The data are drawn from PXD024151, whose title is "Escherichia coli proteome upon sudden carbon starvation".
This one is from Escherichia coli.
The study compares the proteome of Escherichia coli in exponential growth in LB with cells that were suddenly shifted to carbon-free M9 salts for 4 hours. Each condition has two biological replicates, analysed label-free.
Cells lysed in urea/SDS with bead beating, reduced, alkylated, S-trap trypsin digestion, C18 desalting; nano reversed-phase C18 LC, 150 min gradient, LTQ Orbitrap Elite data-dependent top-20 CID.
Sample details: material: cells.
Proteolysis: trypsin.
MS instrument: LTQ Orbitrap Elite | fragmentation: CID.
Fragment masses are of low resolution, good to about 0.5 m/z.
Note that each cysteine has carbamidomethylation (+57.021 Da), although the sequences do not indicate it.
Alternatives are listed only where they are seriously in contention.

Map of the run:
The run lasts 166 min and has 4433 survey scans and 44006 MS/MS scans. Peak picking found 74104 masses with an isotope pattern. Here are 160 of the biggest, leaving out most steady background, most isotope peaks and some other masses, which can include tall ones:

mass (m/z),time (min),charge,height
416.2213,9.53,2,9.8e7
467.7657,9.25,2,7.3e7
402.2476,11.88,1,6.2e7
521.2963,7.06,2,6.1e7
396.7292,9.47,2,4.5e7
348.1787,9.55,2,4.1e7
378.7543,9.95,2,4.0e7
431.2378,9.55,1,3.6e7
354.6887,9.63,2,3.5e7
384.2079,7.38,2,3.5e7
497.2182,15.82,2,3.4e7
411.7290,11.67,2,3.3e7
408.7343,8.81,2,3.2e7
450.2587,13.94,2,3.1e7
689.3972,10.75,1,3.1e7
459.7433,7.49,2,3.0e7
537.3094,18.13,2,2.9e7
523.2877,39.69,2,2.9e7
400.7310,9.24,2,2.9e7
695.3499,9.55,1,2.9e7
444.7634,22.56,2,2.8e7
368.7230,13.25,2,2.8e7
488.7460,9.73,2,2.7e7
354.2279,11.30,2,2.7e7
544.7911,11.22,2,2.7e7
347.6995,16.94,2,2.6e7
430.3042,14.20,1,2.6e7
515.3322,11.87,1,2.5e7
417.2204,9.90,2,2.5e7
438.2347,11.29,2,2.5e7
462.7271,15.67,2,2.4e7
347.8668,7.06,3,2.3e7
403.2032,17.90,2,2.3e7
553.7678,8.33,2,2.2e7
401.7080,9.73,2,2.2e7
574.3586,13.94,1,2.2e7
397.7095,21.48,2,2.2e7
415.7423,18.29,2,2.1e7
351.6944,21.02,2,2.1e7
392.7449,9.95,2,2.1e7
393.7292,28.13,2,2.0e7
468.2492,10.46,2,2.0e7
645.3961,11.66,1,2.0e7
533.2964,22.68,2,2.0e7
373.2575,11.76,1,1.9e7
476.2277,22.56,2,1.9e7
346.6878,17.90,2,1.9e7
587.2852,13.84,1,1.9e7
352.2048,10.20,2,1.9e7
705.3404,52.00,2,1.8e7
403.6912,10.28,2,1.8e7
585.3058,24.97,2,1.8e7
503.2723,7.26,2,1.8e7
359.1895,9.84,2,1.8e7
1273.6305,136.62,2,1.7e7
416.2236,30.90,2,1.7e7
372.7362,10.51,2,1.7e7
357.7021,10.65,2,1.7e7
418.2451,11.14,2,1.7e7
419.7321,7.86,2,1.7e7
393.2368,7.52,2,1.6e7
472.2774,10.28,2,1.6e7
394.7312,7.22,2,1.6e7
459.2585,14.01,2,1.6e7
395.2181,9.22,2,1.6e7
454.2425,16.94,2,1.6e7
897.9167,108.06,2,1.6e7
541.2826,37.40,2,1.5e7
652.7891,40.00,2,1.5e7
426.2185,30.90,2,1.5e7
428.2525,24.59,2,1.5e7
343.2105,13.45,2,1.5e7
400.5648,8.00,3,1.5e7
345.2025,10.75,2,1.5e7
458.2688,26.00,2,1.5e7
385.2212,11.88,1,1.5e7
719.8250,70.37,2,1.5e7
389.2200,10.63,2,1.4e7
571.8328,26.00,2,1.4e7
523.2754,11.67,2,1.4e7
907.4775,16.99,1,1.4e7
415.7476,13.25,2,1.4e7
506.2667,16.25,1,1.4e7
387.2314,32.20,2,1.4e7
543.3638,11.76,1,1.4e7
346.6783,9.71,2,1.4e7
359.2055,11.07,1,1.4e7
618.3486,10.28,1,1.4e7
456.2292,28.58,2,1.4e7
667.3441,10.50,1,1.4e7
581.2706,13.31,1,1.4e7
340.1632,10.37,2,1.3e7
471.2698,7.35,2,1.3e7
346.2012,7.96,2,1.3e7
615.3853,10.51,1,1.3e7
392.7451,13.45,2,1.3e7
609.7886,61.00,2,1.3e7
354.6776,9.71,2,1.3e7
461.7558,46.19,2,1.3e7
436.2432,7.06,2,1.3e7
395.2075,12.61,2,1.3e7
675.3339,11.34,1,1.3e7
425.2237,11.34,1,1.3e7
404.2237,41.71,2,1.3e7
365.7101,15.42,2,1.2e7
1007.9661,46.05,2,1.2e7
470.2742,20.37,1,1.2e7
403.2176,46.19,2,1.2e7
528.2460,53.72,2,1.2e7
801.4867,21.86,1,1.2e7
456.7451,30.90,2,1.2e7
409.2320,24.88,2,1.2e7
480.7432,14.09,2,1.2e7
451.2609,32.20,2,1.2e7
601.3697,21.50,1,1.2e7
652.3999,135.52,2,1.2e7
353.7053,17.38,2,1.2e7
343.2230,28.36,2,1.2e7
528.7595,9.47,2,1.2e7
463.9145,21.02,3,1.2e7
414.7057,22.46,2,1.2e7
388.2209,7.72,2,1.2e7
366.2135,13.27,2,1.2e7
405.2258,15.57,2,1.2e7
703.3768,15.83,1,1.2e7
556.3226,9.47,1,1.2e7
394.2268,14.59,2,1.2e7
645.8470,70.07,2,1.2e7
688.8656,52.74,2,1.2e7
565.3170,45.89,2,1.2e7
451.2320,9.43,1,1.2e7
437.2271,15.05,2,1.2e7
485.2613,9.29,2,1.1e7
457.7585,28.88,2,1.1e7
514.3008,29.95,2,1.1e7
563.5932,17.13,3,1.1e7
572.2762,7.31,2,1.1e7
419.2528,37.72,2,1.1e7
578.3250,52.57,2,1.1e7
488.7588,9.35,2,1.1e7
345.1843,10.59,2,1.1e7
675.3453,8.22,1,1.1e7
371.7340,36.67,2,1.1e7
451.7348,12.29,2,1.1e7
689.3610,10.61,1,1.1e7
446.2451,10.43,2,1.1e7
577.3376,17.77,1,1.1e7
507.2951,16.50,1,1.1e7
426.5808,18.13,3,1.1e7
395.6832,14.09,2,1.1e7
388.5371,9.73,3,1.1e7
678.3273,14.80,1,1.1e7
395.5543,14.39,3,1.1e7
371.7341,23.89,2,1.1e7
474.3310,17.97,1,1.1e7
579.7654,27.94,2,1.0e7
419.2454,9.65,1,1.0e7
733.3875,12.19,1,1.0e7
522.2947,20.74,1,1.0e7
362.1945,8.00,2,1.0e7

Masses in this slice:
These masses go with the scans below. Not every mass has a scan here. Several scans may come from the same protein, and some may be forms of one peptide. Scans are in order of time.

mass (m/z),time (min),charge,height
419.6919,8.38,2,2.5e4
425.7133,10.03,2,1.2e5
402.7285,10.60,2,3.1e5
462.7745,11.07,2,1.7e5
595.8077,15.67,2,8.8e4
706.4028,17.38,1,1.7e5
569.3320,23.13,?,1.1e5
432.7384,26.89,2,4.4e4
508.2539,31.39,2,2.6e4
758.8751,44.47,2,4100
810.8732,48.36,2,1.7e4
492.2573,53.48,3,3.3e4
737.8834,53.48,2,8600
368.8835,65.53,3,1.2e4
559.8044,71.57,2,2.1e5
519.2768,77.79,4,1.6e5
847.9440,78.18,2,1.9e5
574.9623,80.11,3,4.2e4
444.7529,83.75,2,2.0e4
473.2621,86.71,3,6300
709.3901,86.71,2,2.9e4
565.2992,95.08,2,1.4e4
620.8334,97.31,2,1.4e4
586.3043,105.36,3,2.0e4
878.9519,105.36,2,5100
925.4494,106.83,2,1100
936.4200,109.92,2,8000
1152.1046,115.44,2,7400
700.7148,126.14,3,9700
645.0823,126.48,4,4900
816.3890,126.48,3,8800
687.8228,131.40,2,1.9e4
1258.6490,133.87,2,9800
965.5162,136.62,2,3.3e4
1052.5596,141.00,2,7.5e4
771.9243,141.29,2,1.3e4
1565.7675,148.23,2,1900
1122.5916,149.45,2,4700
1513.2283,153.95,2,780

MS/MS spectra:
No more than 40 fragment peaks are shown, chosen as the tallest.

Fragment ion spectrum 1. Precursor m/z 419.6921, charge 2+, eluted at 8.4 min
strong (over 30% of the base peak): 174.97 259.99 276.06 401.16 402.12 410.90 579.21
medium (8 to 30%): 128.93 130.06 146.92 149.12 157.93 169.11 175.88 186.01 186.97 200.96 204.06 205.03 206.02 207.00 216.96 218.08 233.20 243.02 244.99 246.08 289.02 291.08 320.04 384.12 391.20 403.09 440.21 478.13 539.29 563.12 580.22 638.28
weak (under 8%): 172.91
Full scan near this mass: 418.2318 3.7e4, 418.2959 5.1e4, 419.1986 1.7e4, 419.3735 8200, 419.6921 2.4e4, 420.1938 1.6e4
Peak identities: 174.97 -> y1+ +R, 276.06 -> y2+ +T, 391.20 -> y3+ +D, 478.13 -> y4+ +S, 579.21 -> y5+ +T, 259.99 -> b2+ +MQ, 563.12 -> b5+ +TSD, 243.02 -> b2-NH3+, 410.90 -> precursor-H2O++, 580.22 -> y5+ M+1
Rank 1: MQTSDTR
Conf.: high, 99%
Lower-ranked matches: none

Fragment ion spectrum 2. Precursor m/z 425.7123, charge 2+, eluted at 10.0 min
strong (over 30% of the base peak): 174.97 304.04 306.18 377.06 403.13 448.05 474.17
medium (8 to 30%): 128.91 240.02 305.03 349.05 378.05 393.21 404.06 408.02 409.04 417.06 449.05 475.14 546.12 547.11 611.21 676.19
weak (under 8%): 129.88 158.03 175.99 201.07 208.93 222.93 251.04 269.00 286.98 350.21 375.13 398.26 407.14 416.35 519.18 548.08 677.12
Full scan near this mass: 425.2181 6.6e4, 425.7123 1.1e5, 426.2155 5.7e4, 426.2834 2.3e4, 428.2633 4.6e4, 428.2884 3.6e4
Peak identities: 174.97 -> y1+ +R, 304.04 -> y2+ +E, 403.13 -> y3+ +V, 474.17 -> y4+ +A, 611.21 -> y5+ +H, 306.18 -> y5++, 240.02 -> b2+ +(pyro)-QQ, 377.06 -> b3+ +H, 448.05 -> b4+ +A, 547.11 -> b5+ +V, 676.19 -> b6+ +E, 158.03 -> y1-NH3+, 286.98 -> y2-NH3+, 222.93 -> b2-NH3+, 349.05 -> a3+, 519.18 -> a5+, 378.05 -> b3+ M+1, 404.06 -> y3+ M+1, 449.05 -> b4+ M+1, 475.14 -> y4+ M+1, 548.08 -> b5+ M+1, 677.12 -> b6+ M+1
Rank 1: (pyro)-QQHAVER
Conf.: high, 98%
Lower-ranked matches: none

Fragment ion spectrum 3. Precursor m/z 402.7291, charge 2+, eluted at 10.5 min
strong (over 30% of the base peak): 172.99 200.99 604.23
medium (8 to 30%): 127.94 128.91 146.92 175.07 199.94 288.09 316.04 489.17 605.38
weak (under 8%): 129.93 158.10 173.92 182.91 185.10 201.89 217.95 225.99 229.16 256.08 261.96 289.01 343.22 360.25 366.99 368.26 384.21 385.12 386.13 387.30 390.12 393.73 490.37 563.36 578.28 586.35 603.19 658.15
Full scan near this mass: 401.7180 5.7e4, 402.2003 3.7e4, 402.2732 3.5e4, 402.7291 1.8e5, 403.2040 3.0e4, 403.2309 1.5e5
Peak identities: 146.92 -> y1+ +K, 261.96 -> y2+ +D, 390.12 -> y3+ +K, 489.17 -> y4+ +V, 604.23 -> y5+ +D, 200.99 -> b2+ +SI, 316.04 -> b3+ +D, 658.15 -> b6+ +VKD, 182.91 -> b2-H2O+, 172.99 -> a2+, 288.09 -> a3+, 490.37 -> y4+ M+1, 605.38 -> y5+ M+1
Rank 1: SIDVKDK
Conf.: high, 99%
Lower-ranked matches: none

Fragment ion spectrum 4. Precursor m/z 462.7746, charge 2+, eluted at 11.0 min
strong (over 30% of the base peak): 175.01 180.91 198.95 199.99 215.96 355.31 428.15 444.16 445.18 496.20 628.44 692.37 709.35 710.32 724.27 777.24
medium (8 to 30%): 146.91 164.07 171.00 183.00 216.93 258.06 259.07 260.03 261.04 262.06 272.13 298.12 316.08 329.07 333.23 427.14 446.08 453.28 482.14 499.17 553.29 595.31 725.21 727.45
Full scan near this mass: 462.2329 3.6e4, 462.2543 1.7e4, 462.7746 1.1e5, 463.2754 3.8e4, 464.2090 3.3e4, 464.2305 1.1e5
Peak identities: 175.01 -> y1+ +R, 272.13 -> y2+ +P, 428.15 -> y3+ +R, 499.17 -> y4+ +A, 709.35 -> y6+ +PI, 355.31 -> y6++, 215.96 -> b2+ +SQ, 482.14 -> y4-NH3+, 595.31 -> y5-NH3+, 198.95 -> b2-NH3+, 710.32 -> y6+ M+1
Rank 1: SQPIARPR
Conf.: high, 99%
Lower-ranked matches: none

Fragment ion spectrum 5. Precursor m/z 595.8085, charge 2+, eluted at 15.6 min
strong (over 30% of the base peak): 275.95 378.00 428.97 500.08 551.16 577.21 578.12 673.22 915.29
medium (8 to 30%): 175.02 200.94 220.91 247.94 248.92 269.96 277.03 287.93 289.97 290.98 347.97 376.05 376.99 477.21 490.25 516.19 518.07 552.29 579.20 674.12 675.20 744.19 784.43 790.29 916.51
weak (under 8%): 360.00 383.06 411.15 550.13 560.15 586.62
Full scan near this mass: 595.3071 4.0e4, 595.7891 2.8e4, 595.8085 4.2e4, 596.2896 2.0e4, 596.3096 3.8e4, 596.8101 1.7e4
Peak identities: 175.02 -> y1+ +R, 275.95 -> y2+ +T, 490.25 -> y4+ +VD, 790.29 -> y7+ +DGK, 560.15 -> y10++ +ETV, 200.94 -> b2+ +AE, 516.19 -> b5+ +TVD, 915.29 -> b9+, 383.06 -> b4-H2O+, 586.62 -> precursor-H2O++
Rank 1: AETVDGKVDTR
Conf.: high, 99%
Lower-ranked matches: none

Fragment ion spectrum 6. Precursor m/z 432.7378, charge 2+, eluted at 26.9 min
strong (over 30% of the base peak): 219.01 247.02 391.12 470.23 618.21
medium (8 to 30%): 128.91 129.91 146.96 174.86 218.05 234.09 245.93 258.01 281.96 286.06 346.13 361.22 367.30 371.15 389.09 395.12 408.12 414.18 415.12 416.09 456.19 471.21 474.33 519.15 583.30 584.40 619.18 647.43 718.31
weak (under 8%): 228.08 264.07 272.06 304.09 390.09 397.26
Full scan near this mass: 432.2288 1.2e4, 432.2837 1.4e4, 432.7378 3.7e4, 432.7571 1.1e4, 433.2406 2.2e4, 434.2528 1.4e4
Peak identities: 146.96 -> y1+ +K, 391.12 -> y3+ +PM(ox), 519.15 -> y4+ +Q, 618.21 -> y5+ +V, 247.02 -> b2+ +VF, 346.13 -> b3+ +V, 718.31 -> b6+ +QPM(ox), 456.19 -> b4-H2O+, 219.01 -> a2+, 619.18 -> y5+ M+1
Rank 1: VFVQPM(ox)K
Conf.: fairly high, 95%
Lower-ranked matches: none

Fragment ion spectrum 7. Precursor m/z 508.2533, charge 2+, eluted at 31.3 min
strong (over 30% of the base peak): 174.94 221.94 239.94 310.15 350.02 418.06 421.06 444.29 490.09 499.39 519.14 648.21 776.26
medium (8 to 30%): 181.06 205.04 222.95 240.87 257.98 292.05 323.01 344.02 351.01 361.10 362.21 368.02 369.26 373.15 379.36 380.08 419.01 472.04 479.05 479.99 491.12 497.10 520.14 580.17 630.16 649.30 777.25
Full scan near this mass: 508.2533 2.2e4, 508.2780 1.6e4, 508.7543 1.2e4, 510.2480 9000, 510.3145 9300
Peak identities: 174.94 -> y1+ +R, 361.10 -> y2+ +W, 418.06 -> y3+ +G, 519.14 -> y4+ +T, 648.21 -> y5+ +E, 776.26 -> y6+ +Q, 239.94 -> b2+ +(pyro)-QK, 368.02 -> b3+ +Q, 497.10 -> b4+ +E, 421.06 -> b7++ +TGW, 344.02 -> y2-NH3+, 630.16 -> y5-H2O+, 221.94 -> b2-H2O+, 350.02 -> b3-H2O+, 479.05 -> b4-H2O+, 580.17 -> b5-H2O+, 499.39 -> precursor-H2O++, 419.01 -> y3+ M+1, 520.14 -> y4+ M+1, 649.30 -> y5+ M+1, 777.25 -> y6+ M+1
Rank 1: (pyro)-QKQETGWR
Conf.: high, 99%
Lower-ranked matches: none

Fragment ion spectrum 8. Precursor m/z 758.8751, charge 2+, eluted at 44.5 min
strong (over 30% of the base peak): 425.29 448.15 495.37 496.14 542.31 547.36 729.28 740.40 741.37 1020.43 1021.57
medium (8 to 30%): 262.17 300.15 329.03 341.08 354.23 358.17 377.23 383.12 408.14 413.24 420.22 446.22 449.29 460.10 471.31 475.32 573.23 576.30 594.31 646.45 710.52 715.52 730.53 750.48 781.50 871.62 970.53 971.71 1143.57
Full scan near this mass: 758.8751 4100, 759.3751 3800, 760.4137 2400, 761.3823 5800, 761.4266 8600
Peak identities: 262.17 -> y2+ +DK, 576.30 -> y4+ +WQ, 970.53 -> y8+, 377.23 -> b3+ +(pyro)-QQH, 448.15 -> b4+ +A, 547.36 -> b5+ +V, 646.45 -> b6+ +V, 471.31 -> b9++ +TGH, 420.22 -> a4+, 449.29 -> b4+ M+1, 971.71 -> y8+ M+1
Rank 1: (pyro)-QQHAVVTGHWQDK
Conf.: high, 99%
Lower-ranked matches: none

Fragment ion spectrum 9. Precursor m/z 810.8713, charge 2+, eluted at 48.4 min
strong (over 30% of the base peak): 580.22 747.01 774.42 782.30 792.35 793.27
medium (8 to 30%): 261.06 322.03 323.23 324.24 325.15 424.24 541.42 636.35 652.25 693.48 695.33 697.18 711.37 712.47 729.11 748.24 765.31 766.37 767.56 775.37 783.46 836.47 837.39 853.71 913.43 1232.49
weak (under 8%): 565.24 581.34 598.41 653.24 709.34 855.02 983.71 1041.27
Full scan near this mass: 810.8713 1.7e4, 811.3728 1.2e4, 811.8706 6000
Peak identities: 261.06 -> y2+ +NK, 424.24 -> y3+ +Y, 580.22 -> y4+ +R, 695.33 -> y5+ +D, 766.37 -> y6+ +A, 1232.49 -> y10+, 747.01 -> y12++ +PY, 782.30 -> y13++ +A, 1041.27 -> b10+, 836.47 -> y7-NH3+, 581.34 -> y4+ M+1, 767.56 -> y6+ M+1
Rank 1: GAPYSYESADRYNK
Conf.: high, 99%
Lower-ranked matches: none

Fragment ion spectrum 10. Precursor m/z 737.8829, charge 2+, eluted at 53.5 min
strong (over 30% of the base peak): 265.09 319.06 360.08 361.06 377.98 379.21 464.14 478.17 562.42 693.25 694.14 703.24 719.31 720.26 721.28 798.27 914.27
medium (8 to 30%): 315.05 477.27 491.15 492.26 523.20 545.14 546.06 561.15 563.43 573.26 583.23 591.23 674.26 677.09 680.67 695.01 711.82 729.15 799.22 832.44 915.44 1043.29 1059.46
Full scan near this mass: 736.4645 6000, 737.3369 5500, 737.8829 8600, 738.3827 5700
Peak identities: 319.06 -> y3+ +TAK, 561.15 -> y5+ +EL, 832.44 -> y7+ +RD, 1059.46 -> y9+ +QV, 694.14 -> y12++ +QAE, 914.27 -> b8+, 1043.29 -> b9+ +E, 915.44 -> b8+ M+1
Rank 1: SQAEQVRDELTAK
Conf.: high, 99%
Lower-ranked matches: none

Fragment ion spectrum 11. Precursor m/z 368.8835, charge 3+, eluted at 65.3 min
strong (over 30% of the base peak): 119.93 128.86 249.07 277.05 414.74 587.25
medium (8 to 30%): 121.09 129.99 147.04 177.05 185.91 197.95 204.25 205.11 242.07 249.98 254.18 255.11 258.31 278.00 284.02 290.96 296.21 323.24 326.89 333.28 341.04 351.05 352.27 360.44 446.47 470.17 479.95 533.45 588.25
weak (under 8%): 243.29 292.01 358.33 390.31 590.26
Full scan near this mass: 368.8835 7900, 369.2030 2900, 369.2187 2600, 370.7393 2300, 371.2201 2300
Peak identities: 147.04 -> y1+ +K, 587.25 -> y5+, 358.33 -> y6++ +K, 414.74 -> y7++ +L, 390.31 -> b3+ +FEL, 479.95 -> b8++, 249.07 -> a2+, 277.05 -> b2+ or y7+++, 119.93 -> F immonium, 588.25 -> y5+ M+1
Rank 1: FELKPTLEK
Conf.: fairly high, 95%
Lower-ranked matches: none

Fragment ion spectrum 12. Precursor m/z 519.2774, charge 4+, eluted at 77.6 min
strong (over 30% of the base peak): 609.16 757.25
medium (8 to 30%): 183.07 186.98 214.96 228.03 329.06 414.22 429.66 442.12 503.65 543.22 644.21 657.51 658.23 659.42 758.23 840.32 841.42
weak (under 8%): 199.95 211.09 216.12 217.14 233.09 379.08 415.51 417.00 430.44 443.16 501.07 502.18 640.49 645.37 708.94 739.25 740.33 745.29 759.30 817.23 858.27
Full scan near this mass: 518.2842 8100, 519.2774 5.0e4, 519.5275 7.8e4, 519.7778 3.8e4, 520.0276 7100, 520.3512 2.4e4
Peak identities: nothing assigned
Rank 1: no confident match

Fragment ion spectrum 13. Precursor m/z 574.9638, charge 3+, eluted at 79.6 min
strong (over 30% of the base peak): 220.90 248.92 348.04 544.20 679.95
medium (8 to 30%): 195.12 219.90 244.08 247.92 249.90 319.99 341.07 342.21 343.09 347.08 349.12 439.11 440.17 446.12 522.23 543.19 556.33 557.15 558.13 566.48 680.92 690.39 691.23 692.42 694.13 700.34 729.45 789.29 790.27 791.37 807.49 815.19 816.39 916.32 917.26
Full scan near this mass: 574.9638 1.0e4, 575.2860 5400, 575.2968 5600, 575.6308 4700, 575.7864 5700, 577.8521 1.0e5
Peak identities: 341.07 -> y3+ +GHK, 440.17 -> y4+ +V, 220.90 -> y4++, 700.34 -> y6+ +EM, 815.19 -> y7+ +D, 916.32 -> y8+ +T, 679.95 -> y12++, 729.45 -> y13++ +V, 807.49 -> b7+, 248.92 -> b2-NH3+, 347.08 -> b3-H2O+, 348.04 -> b3-NH3+, 543.19 -> b5-H2O+, 544.20 -> b5-NH3+, 690.39 -> b6-H2O+, 917.26 -> y8+ M+1
Rank 1: QHVPVFVTDEMVGHK
Conf.: high, 99%
Lower-ranked matches: none

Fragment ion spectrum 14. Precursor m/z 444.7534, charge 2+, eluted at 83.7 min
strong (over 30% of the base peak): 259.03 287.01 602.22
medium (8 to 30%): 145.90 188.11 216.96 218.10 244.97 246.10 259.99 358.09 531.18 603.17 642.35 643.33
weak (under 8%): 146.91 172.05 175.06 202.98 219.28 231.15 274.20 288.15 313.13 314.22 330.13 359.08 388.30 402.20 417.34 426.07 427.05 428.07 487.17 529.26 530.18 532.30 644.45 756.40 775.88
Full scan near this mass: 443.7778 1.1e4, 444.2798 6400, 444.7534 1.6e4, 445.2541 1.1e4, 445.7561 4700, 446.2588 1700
Peak identities: 175.06 -> y1+ +R
Rank 1: QMVEILR
Conf.: very low, 35%
Lower-ranked matches: GNSRDIVK - very low, 5%
The fragments do not clearly separate these candidates.

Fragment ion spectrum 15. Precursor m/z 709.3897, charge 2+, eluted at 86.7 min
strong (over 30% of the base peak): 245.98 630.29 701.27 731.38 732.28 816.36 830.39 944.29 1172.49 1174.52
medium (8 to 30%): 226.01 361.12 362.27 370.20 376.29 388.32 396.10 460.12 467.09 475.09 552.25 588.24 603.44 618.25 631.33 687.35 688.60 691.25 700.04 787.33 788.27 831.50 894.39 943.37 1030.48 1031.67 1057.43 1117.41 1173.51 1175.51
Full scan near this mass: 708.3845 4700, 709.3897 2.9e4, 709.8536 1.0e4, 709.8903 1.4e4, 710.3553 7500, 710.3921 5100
Peak identities: 245.98 -> y2+ +AR, 361.12 -> y3+ +D, 460.12 -> y4+ +V, 630.29 -> y6+ +GI, 731.38 -> y7+ +T, 830.39 -> y8+ +V, 943.37 -> y9+ +L, 1030.48 -> y10+ +S, 1117.41 -> y11+ +S, 1174.52 -> y12+ +G, 475.09 -> b5+, 588.24 -> b6+ +L, 687.35 -> b7+ +V, 1057.43 -> b11+, 1172.49 -> b12+ +D, 226.01 -> b2-H2O+, 370.20 -> b4-H2O+, 701.27 -> precursor-NH3++, 732.28 -> y7+ M+1, 831.50 -> y8+ M+1, 1031.67 -> y10+ M+1, 1173.51 -> b12+ M+1, 1175.51 -> y12+ M+1
Rank 1: DKGSSLVTGIVDAR
Conf.: high, 99%
Lower-ranked matches: none

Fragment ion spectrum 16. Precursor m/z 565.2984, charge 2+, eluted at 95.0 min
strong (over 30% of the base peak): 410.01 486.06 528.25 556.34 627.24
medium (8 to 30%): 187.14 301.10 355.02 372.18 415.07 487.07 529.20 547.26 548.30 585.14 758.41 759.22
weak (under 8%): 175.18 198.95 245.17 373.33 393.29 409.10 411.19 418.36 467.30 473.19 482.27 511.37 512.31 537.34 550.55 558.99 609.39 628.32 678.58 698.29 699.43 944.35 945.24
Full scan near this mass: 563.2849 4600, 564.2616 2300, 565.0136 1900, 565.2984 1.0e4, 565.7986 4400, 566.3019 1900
Peak identities: 301.10 -> y3+ +GPK, 415.07 -> y4+ +N, 528.25 -> y5+ +L, 627.24 -> y6+ +V, 758.41 -> y7+ +M, 944.35 -> y8+ +W, 372.18 -> b3+ +QGW, 511.37 -> y5-NH3+, 609.39 -> y6-H2O+, 355.02 -> b3-NH3+, 486.06 -> b4-NH3+, 585.14 -> b5-NH3+, 698.29 -> b6-NH3+, 556.34 -> precursor-H2O++, 487.07 -> b4-NH3+ M+1, 529.20 -> y5+ M+1, 628.32 -> y6+ M+1, 699.43 -> b6-NH3+ M+1, 759.22 -> y7+ M+1
Rank 1: QGWMVLNGPK
Conf.: high, 99%
Lower-ranked matches: none

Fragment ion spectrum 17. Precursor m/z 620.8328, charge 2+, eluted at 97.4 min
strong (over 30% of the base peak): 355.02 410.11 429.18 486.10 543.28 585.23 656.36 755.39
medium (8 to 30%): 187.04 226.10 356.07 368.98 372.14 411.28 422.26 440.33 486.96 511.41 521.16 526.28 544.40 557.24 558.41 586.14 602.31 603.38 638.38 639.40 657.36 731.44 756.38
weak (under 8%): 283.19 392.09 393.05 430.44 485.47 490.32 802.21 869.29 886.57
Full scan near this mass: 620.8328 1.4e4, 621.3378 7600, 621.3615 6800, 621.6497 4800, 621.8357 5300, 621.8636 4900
Peak identities: 372.14 -> y3+ +PKK, 429.18 -> y4+ +G, 543.28 -> y5+ +N, 656.36 -> y6+ +L, 755.39 -> y7+ +V, 886.57 -> y8+ +M, 355.02 -> b3+ +(pyro)-QGW, 486.10 -> b4+ +M, 585.23 -> b5+ +V, 869.29 -> b8+ +LNG, 526.28 -> y5-NH3+, 639.40 -> y6-NH3+, 356.07 -> b3+ M+1, 486.96 -> b4+ M+1, 544.40 -> y5+ M+1, 657.36 -> y6+ M+1, 756.38 -> y7+ M+1
Rank 1: (pyro)-QGWMVLNGPKK
Conf.: high, 99%
Lower-ranked matches: none

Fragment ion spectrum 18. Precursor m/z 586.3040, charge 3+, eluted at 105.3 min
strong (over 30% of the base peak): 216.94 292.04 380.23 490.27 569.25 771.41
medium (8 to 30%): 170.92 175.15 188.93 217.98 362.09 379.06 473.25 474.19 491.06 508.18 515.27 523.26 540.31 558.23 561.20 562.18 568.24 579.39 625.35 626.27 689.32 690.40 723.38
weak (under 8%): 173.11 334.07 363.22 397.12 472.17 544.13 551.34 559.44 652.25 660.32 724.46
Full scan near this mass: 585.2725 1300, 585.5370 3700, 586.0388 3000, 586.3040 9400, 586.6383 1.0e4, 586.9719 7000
Peak identities: 175.15 -> y1+ +R, 523.26 -> y4+ +GYK, 652.25 -> y5+ +E, 723.38 -> y6+ +A, 540.31 -> y10++, 625.35 -> y12++ +AV, 689.32 -> y13++ +Q, 771.41 -> y14++ +Y, 216.94 -> b2+ +TD, 380.23 -> b3+ +Y, 508.18 -> b4+ +Q, 579.39 -> b5+ +A, 362.09 -> b3-H2O+, 561.20 -> b5-H2O+, 562.18 -> b5-NH3+, 660.32 -> b6-H2O+, 551.34 -> a5+, 490.27 -> b4-H2O+ or y9++, 363.22 -> b3-H2O+ M+1, 724.46 -> y6+ M+1
Rank 1: TDYQAVVSGIAEGYKR
Conf.: high, 99%
Lower-ranked matches: none

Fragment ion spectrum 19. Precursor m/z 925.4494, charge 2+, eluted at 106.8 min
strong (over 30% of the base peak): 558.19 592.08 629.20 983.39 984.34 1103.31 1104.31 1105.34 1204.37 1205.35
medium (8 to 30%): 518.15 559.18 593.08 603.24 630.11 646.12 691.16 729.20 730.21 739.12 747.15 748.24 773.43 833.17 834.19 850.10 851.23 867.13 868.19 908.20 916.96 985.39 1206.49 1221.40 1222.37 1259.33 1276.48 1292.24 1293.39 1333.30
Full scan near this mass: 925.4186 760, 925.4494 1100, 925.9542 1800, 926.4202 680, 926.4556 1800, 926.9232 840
Peak identities: 558.19 -> y5+, 629.20 -> y6+ +A, 983.39 -> y9+ +PAW, 739.12 -> b5+, 867.13 -> b6+ +Q, 1221.40 -> b9+ +PAW, 1204.37 -> b9-NH3+, 559.18 -> y5+ M+1, 630.11 -> y6+ M+1, 868.19 -> b6+ M+1
Rank 1: FYQNWQPAWAPGTQR
Conf.: fairly high, 90%
Lower-ranked matches: none

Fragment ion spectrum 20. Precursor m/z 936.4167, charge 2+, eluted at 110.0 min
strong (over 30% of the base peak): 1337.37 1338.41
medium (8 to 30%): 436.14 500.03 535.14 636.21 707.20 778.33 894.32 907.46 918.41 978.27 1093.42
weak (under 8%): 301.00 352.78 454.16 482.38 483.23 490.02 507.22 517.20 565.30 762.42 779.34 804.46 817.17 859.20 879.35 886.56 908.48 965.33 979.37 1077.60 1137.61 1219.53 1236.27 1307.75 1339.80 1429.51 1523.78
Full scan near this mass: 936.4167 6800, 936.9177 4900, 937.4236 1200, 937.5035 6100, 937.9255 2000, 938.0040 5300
Peak identities: 436.14 -> y3+ +NFR, 565.30 -> y4+ +E, 636.21 -> y5+ +A, 707.20 -> y6+ +A, 778.33 -> y7+ +A, 907.46 -> y8+ +E, 454.16 -> y8++, 978.27 -> y9+ +A, 1093.42 -> y10+ +D, 1337.37 -> y12+ +PF, 1523.78 -> y14+ +GE, 535.14 -> b5+, 894.32 -> b8+ +PFD, 965.33 -> b9+ +A, 1236.27 -> b12+ +EAA, 517.20 -> b5-H2O+, 1219.53 -> b12-NH3+, 507.22 -> a5+, 908.48 -> y8+ M+1, 979.37 -> y9+ M+1, 1338.41 -> y12+ M+1
Rank 1: FSNGEPFDAEAAAENFR
Conf.: high, 99%
Lower-ranked matches: none

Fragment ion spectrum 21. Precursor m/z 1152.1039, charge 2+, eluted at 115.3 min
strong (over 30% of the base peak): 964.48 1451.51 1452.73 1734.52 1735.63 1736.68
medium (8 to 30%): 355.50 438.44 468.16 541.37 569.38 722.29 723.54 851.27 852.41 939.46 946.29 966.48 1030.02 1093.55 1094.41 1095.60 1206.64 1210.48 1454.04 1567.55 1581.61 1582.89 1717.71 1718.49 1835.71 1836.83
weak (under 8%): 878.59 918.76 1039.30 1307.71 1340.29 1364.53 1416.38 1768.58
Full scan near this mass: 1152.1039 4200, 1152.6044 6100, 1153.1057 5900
Peak identities: 722.29 -> y6+, 851.27 -> y7+ +E, 964.48 -> y8+ +I, 1093.55 -> y9+ +E, 1206.64 -> y10+ +L, 1307.71 -> y11+ +T, 1364.53 -> y12+ +G, 1451.51 -> y13+ +S, 1734.52 -> y16+ +PAD, 1835.71 -> y17+ +T, 918.76 -> y17++, 1039.30 -> y20++ +AGI, 468.16 -> b5+, 569.38 -> b6+ +T, 852.41 -> b9+ +PAD, 939.46 -> b10+ +S, 1210.48 -> b13+ +GTL, 1452.73 -> b15+ +EI, 1581.61 -> b16+ +E, 946.29 -> y8-H2O+, 1717.71 -> y16-NH3+, 1030.02 -> y20-H2O++, 541.37 -> a6+, 1735.63 -> y16+ M+1, 1836.83 -> y17+ M+1
Rank 1: IIAGITPADSGTLEIEGNNYVR
Conf.: high, 99%
Lower-ranked matches: none

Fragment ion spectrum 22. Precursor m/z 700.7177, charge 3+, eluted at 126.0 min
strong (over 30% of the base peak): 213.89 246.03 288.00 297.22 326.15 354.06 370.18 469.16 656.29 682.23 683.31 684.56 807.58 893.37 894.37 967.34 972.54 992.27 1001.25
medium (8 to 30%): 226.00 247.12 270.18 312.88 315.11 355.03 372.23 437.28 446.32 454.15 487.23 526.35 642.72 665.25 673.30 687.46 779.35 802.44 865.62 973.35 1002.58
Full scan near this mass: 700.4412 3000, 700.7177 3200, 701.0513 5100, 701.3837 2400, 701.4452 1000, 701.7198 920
Peak identities: 446.32 -> y4+, 687.46 -> y6+ +KL, 802.44 -> y7+ +D, 1002.58 -> y9+ +SL, 779.35 -> y15++, 807.58 -> y16++ +G, 893.37 -> y18++ +GD, 972.54 -> y20++ +GT, 1001.25 -> y21++ +G, 213.89 -> b3+ +VGG, 315.11 -> b4+ +T, 372.23 -> b5+ +G, 487.23 -> b6+ +D, 469.16 -> b6-H2O+
Rank 1: VGGTGDGGIDGVISLDKLGLEK
Conf.: high, 99%
Lower-ranked matches: none

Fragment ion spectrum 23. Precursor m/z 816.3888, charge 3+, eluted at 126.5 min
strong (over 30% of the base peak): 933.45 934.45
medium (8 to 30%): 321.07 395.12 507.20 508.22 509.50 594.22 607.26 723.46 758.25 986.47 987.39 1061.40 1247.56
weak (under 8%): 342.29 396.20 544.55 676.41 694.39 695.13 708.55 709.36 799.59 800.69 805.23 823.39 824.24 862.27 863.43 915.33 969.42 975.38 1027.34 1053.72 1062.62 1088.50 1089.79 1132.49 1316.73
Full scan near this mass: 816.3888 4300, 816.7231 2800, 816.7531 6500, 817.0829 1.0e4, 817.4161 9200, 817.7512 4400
Peak identities: 395.12 -> y3+ +GYR, 508.22 -> y4+ +I, 607.26 -> y5+ +V, 823.39 -> y7+ +DT, 986.47 -> y8+ +Y, 321.07 -> y2-NH3+, 969.42 -> y8-NH3+, 396.20 -> y3+ M+1, 824.24 -> y7+ M+1
Rank 1: IVMSDAERTDDDLYDTVIGYR
Conf.: fairly high, 90%
Lower-ranked matches: none

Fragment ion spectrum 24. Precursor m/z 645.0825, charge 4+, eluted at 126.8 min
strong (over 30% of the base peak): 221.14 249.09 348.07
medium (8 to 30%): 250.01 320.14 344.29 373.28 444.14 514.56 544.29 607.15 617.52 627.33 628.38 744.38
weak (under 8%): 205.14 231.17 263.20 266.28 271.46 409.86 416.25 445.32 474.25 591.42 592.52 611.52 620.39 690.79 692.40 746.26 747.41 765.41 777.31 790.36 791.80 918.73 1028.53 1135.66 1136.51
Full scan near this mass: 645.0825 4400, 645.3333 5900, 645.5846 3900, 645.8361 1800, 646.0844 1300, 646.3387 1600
Peak identities: 373.28 -> y3+ +PTR, 444.14 -> y4+ +A, 591.42 -> y5+ +F, 607.15 -> y11++, 744.38 -> y20+++, 249.09 -> b2+ +(pyro)-QH, 348.07 -> b3+ +V, 544.29 -> b5+ +PV, 790.36 -> b7+ +FV, 1135.66 -> b10+ +TDE, 231.17 -> b2-H2O+, 221.14 -> a2+, 320.14 -> a3+
Rank 1: (pyro)-QHVPVFVTDEMVGHKLGEFAPTR
Conf.: high, 99%
Lower-ranked matches: none

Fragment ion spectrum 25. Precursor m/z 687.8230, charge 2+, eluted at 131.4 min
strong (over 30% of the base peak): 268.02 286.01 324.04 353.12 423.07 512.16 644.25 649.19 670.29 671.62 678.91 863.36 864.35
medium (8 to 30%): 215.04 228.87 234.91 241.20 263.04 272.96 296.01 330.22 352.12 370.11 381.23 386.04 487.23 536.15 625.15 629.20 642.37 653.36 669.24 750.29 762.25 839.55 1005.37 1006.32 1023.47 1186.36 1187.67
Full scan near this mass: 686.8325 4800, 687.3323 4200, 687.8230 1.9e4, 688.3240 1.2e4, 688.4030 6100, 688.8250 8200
Peak identities: nothing assigned
Rank 1: unknown

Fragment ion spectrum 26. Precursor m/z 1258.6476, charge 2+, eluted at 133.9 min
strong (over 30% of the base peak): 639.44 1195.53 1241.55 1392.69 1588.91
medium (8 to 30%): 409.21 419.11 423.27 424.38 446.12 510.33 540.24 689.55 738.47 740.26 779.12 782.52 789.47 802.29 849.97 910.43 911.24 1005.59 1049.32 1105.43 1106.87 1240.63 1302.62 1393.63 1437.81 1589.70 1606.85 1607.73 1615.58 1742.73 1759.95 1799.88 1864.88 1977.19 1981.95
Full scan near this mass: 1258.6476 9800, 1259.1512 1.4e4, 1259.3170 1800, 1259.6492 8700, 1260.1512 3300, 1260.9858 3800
Peak identities: 423.27 -> y3+ +FTR, 1005.59 -> y8+, 1392.69 -> y12+, 1606.85 -> y14+ +TI, 1977.19 -> y18+, 540.24 -> b6+, 639.44 -> b7+ +V, 740.26 -> b8+ +T, 910.43 -> b10+ +GL, 1759.95 -> y16-NH3+, 1864.88 -> b19-NH3+, 911.24 -> b10+ M+1, 1393.63 -> y12+ M+1
Rank 1: (pyro)-QNASGVVTGLTIDTGNNQQVLFTR
Conf.: fairly high, 90%
Lower-ranked matches: none

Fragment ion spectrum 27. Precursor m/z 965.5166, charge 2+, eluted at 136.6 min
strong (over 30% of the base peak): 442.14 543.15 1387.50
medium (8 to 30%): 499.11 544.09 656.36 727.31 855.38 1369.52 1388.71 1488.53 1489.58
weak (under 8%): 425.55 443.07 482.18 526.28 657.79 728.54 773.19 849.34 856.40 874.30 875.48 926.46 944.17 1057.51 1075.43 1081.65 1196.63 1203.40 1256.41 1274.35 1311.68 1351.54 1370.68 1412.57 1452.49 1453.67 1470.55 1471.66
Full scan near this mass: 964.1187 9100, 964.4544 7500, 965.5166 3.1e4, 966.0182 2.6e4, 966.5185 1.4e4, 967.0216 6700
Peak identities: 442.14 -> y4+, 543.15 -> y5+ +T, 727.31 -> y7+ +AI, 855.38 -> y8+ +Q, 1081.65 -> y10+ +II, 1196.63 -> y11+ +D, 1311.68 -> y12+ +D, 1412.57 -> y13+ +T, 849.34 -> b8+, 1075.43 -> b10+ +II, 1203.40 -> b11+ +Q, 1274.35 -> b12+ +A, 1387.50 -> b13+ +I, 1488.53 -> b14+ +T, 526.28 -> y5-NH3+, 944.17 -> b9-H2O+, 1057.51 -> b10-H2O+, 1256.41 -> b12-H2O+, 1369.52 -> b13-H2O+, 1470.55 -> b14-H2O+, 656.36 -> y6+ or y12++, 443.07 -> y4+ M+1, 544.09 -> y5+ M+1, 856.40 -> y8+ M+1, 1489.58 -> b14+ M+1
Rank 1: TSELSTDDIIQAITPAVR
Conf.: high, 99%
Lower-ranked matches: none

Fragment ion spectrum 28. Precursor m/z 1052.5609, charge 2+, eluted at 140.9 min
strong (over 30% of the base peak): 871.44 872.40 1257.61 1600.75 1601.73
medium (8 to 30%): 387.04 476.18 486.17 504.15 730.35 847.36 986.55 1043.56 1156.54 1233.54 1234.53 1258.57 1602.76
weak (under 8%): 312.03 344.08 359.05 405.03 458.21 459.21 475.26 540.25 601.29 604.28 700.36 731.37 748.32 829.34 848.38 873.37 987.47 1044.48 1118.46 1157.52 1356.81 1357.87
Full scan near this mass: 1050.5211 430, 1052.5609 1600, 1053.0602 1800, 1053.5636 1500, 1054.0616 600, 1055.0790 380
Peak identities: 475.26 -> y4+, 604.28 -> y5+ +E, 871.44 -> y8+ +PGI, 986.55 -> y9+ +D, 1156.54 -> y11+ +LG, 1257.61 -> y12+ +T, 1356.81 -> y13+ +V, 1600.75 -> y15+ +PF, 405.03 -> b4+, 504.15 -> b5+ +V, 601.29 -> b6+ +P, 748.32 -> b7+ +F, 847.36 -> b8+ +V, 1118.46 -> b11+ +TLG, 1233.54 -> b12+ +D, 458.21 -> y4-NH3+, 700.36 -> y6-NH3+, 387.04 -> b4-H2O+, 486.17 -> b5-H2O+, 730.35 -> b7-H2O+, 829.34 -> b8-H2O+, 476.18 -> a5+, 731.37 -> b7-H2O+ M+1, 848.38 -> b8+ M+1, 872.40 -> y8+ M+1, 987.47 -> y9+ M+1, 1157.52 -> y11+ M+1, 1234.53 -> b12+ M+1, 1258.57 -> y12+ M+1, 1357.87 -> y13+ M+1, 1601.73 -> y15+ M+1
Rank 1: EGAFVPFVTLGDPGIEQSLK
Conf.: high, 99%
Lower-ranked matches: none

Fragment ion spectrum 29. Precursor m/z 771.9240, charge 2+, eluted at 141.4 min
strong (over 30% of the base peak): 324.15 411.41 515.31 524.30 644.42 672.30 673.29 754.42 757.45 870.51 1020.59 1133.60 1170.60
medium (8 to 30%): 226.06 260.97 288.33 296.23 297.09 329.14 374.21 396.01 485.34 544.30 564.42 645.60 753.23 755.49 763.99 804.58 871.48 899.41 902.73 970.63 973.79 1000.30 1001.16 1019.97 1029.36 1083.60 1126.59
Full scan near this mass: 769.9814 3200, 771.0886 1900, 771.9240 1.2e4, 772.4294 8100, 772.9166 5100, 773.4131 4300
Peak identities: 288.33 -> y2+ +LR, 515.31 -> y4+ +NI, 644.42 -> y5+ +E, 757.45 -> y6+ +L, 870.51 -> y7+ +I, 1170.60 -> y10+ +DNA, 899.41 -> b9+, 645.60 -> y5+ M+1, 871.48 -> y7+ M+1
Rank 1: AVAMDNAILENILR
Conf.: fairly high, 90%
Lower-ranked matches: none

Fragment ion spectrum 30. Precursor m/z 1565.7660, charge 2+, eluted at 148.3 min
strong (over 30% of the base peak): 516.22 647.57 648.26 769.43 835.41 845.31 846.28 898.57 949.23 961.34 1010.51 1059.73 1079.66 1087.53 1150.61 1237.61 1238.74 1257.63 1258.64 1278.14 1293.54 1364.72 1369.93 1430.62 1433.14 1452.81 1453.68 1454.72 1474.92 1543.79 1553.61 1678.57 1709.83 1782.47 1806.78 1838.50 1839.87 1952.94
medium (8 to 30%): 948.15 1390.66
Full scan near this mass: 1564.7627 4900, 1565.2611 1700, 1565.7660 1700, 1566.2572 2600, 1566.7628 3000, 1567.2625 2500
Peak identities: 516.22 -> y4+, 647.57 -> y5+ +M, 845.31 -> y7+ +VV, 1079.66 -> y9+ +AY, 1150.61 -> y10+ +A, 1237.61 -> y11+ +S, 1452.81 -> y13+ +SQ, 1709.83 -> y16+ +DAA, 1678.57 -> b16+, 846.28 -> y7+ M+1
Rank 1: MMLTDSVSSVQIEDAASQSAAYVVMPMRL
Conf.: fairly high, 90%
Lower-ranked matches: none

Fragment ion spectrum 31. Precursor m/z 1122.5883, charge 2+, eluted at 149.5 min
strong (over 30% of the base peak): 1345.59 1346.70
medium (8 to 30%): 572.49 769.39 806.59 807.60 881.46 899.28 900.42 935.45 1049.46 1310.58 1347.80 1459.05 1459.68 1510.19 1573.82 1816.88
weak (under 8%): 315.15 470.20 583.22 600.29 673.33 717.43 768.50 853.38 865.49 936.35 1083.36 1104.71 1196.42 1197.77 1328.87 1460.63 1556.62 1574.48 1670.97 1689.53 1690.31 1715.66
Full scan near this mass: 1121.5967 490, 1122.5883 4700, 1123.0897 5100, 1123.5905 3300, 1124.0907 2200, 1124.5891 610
Peak identities: 572.49 -> y5+, 806.59 -> y7+ +AY, 935.45 -> y8+ +E, 1345.59 -> y12+, 673.33 -> y12++, 1459.05 -> y13+ +L, 1573.82 -> y14+ +D, 1816.88 -> y16+ +QD, 899.28 -> b7+, 1196.42 -> b10+ +PAE, 717.43 -> y6-H2O+, 1328.87 -> y12-NH3+, 1556.62 -> y14-NH3+, 1670.97 -> y15-H2O+, 768.50 -> b6-H2O+, 769.39 -> b6-NH3+, 881.46 -> b7-H2O+, 1049.46 -> b9-H2O+, 900.42 -> b7+ M+1, 936.35 -> y8+ M+1, 1346.70 -> y12+ M+1
Rank 1: IWQQDDLPAELEAYINVVK
Conf.: high, 99%
Lower-ranked matches: none

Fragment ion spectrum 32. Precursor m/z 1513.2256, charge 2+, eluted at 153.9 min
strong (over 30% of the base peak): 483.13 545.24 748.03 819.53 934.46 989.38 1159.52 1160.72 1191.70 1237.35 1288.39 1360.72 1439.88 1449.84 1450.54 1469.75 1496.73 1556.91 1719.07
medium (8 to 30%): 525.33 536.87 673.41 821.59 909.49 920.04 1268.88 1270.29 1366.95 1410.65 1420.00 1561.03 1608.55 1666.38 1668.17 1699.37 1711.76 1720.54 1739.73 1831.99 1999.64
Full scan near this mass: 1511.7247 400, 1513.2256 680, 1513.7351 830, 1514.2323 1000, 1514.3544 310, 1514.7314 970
Peak identities: nothing assigned
Rank 1: no reliable match

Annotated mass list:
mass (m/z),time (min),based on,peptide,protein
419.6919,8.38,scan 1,MQTSDTR,lsrA
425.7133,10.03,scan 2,(pyro)-QQHAVER,waaC
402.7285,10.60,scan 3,SIDVKDK,ytfQ
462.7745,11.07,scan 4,SQPIARPR,narH
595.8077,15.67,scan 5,AETVDGKVDTR,narH
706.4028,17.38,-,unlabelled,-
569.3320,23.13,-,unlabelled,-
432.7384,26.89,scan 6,VFVQPM(ox)K,trpA
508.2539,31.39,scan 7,(pyro)-QKQETGWR,yhjG
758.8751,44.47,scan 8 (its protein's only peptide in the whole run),(pyro)-QQHAVVTGHWQDK,araA (rests on one peptide)
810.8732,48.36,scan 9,GAPYSYESADRYNK,lnt
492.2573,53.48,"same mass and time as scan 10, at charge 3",SQAEQVRDELTAK,hemA
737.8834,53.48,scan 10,SQAEQVRDELTAK,hemA
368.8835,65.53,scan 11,FELKPTLEK,ytfB
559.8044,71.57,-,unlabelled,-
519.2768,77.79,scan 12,unlabelled,-
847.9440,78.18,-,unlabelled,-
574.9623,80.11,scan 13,QHVPVFVTDEMVGHK,rpsS
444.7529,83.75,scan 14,QMVEILR (only a guess),"lsrA, if the peptide is right"
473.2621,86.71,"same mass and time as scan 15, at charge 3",DKGSSLVTGIVDAR,lnt
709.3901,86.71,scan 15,DKGSSLVTGIVDAR,lnt
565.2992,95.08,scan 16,QGWMVLNGPK,alaA
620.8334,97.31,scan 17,(pyro)-QGWMVLNGPKK,alaA
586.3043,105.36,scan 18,TDYQAVVSGIAEGYKR,rlmJ
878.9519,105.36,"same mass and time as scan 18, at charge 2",TDYQAVVSGIAEGYKR,rlmJ
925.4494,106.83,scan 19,FYQNWQPAWAPGTQR,ampC
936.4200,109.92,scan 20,FSNGEPFDAEAAAENFR,nikA
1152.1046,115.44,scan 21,IIAGITPADSGTLEIEGNNYVR,lsrA
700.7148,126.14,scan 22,VGGTGDGGIDGVISLDKLGLEK,mrr
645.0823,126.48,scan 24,(pyro)-QHVPVFVTDEMVGHKLGEFAPTR,rpsS
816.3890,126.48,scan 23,IVMSDAERTDDDLYDTVIGYR,frsA
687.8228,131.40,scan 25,unlabelled,-
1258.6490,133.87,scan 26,(pyro)-QNASGVVTGLTIDTGNNQQVLFTR,ytfB
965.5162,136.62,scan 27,TSELSTDDIIQAITPAVR,lsrA
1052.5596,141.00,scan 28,EGAFVPFVTLGDPGIEQSLK,trpA
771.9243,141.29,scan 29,AVAMDNAILENILR,glsA2
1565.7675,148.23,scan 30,MMLTDSVSSVQIEDAASQSAAYVVMPMRL,dnaN
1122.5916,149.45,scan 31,IWQQDDLPAELEAYINVVK,rlmJ
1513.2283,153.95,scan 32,unlabelled,-

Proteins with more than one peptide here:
- Scans 1, 21 and 27: 3 peptides of Autoinducer 2 import ATP-binding protein LsrA (lsrA, P77257). These scans cover residues 1-7, 56-77 and 224-241 of its 511 residues. Scan 14 may belong here too.
- Scans 4 and 5: 2 peptides of Respiratory nitrate reductase 1 beta chain (narH, P11349). These scans cover residues 120-127 and 418-428 of its 512 residues.
- Scans 6 and 28: 2 peptides of Tryptophan synthase alpha chain (trpA, P0A877). These scans cover residues 16-35 and 257-263 of its 268 residues.
- Scans 9 and 15: 2 peptides of Apolipoprotein N-acyltransferase (lnt, Q8XBK2). These scans cover residues 290-303 and 322-335 of its 512 residues.
- Scans 11 and 26: 2 peptides of Cell division protein YtfB (ytfB, P39310). These scans cover residues 5-13 and 179-202 of its 212 residues.
- Scans 13 and 24: 2 peptides of Small ribosomal subunit protein uS19 (rpsS, P0A7U5). These scans cover residues 56-78 of its 92 residues.
- Scans 16 and 17: 2 peptides of Glutamate-pyruvate aminotransferase AlaA (alaA, P0A959). These scans cover residues 249-259 of its 405 residues.
- Scans 18 and 31: 2 peptides of Ribosomal RNA large subunit methyltransferase J (rlmJ, P37634). These scans cover residues 68-86 and 171-186 of its 280 residues.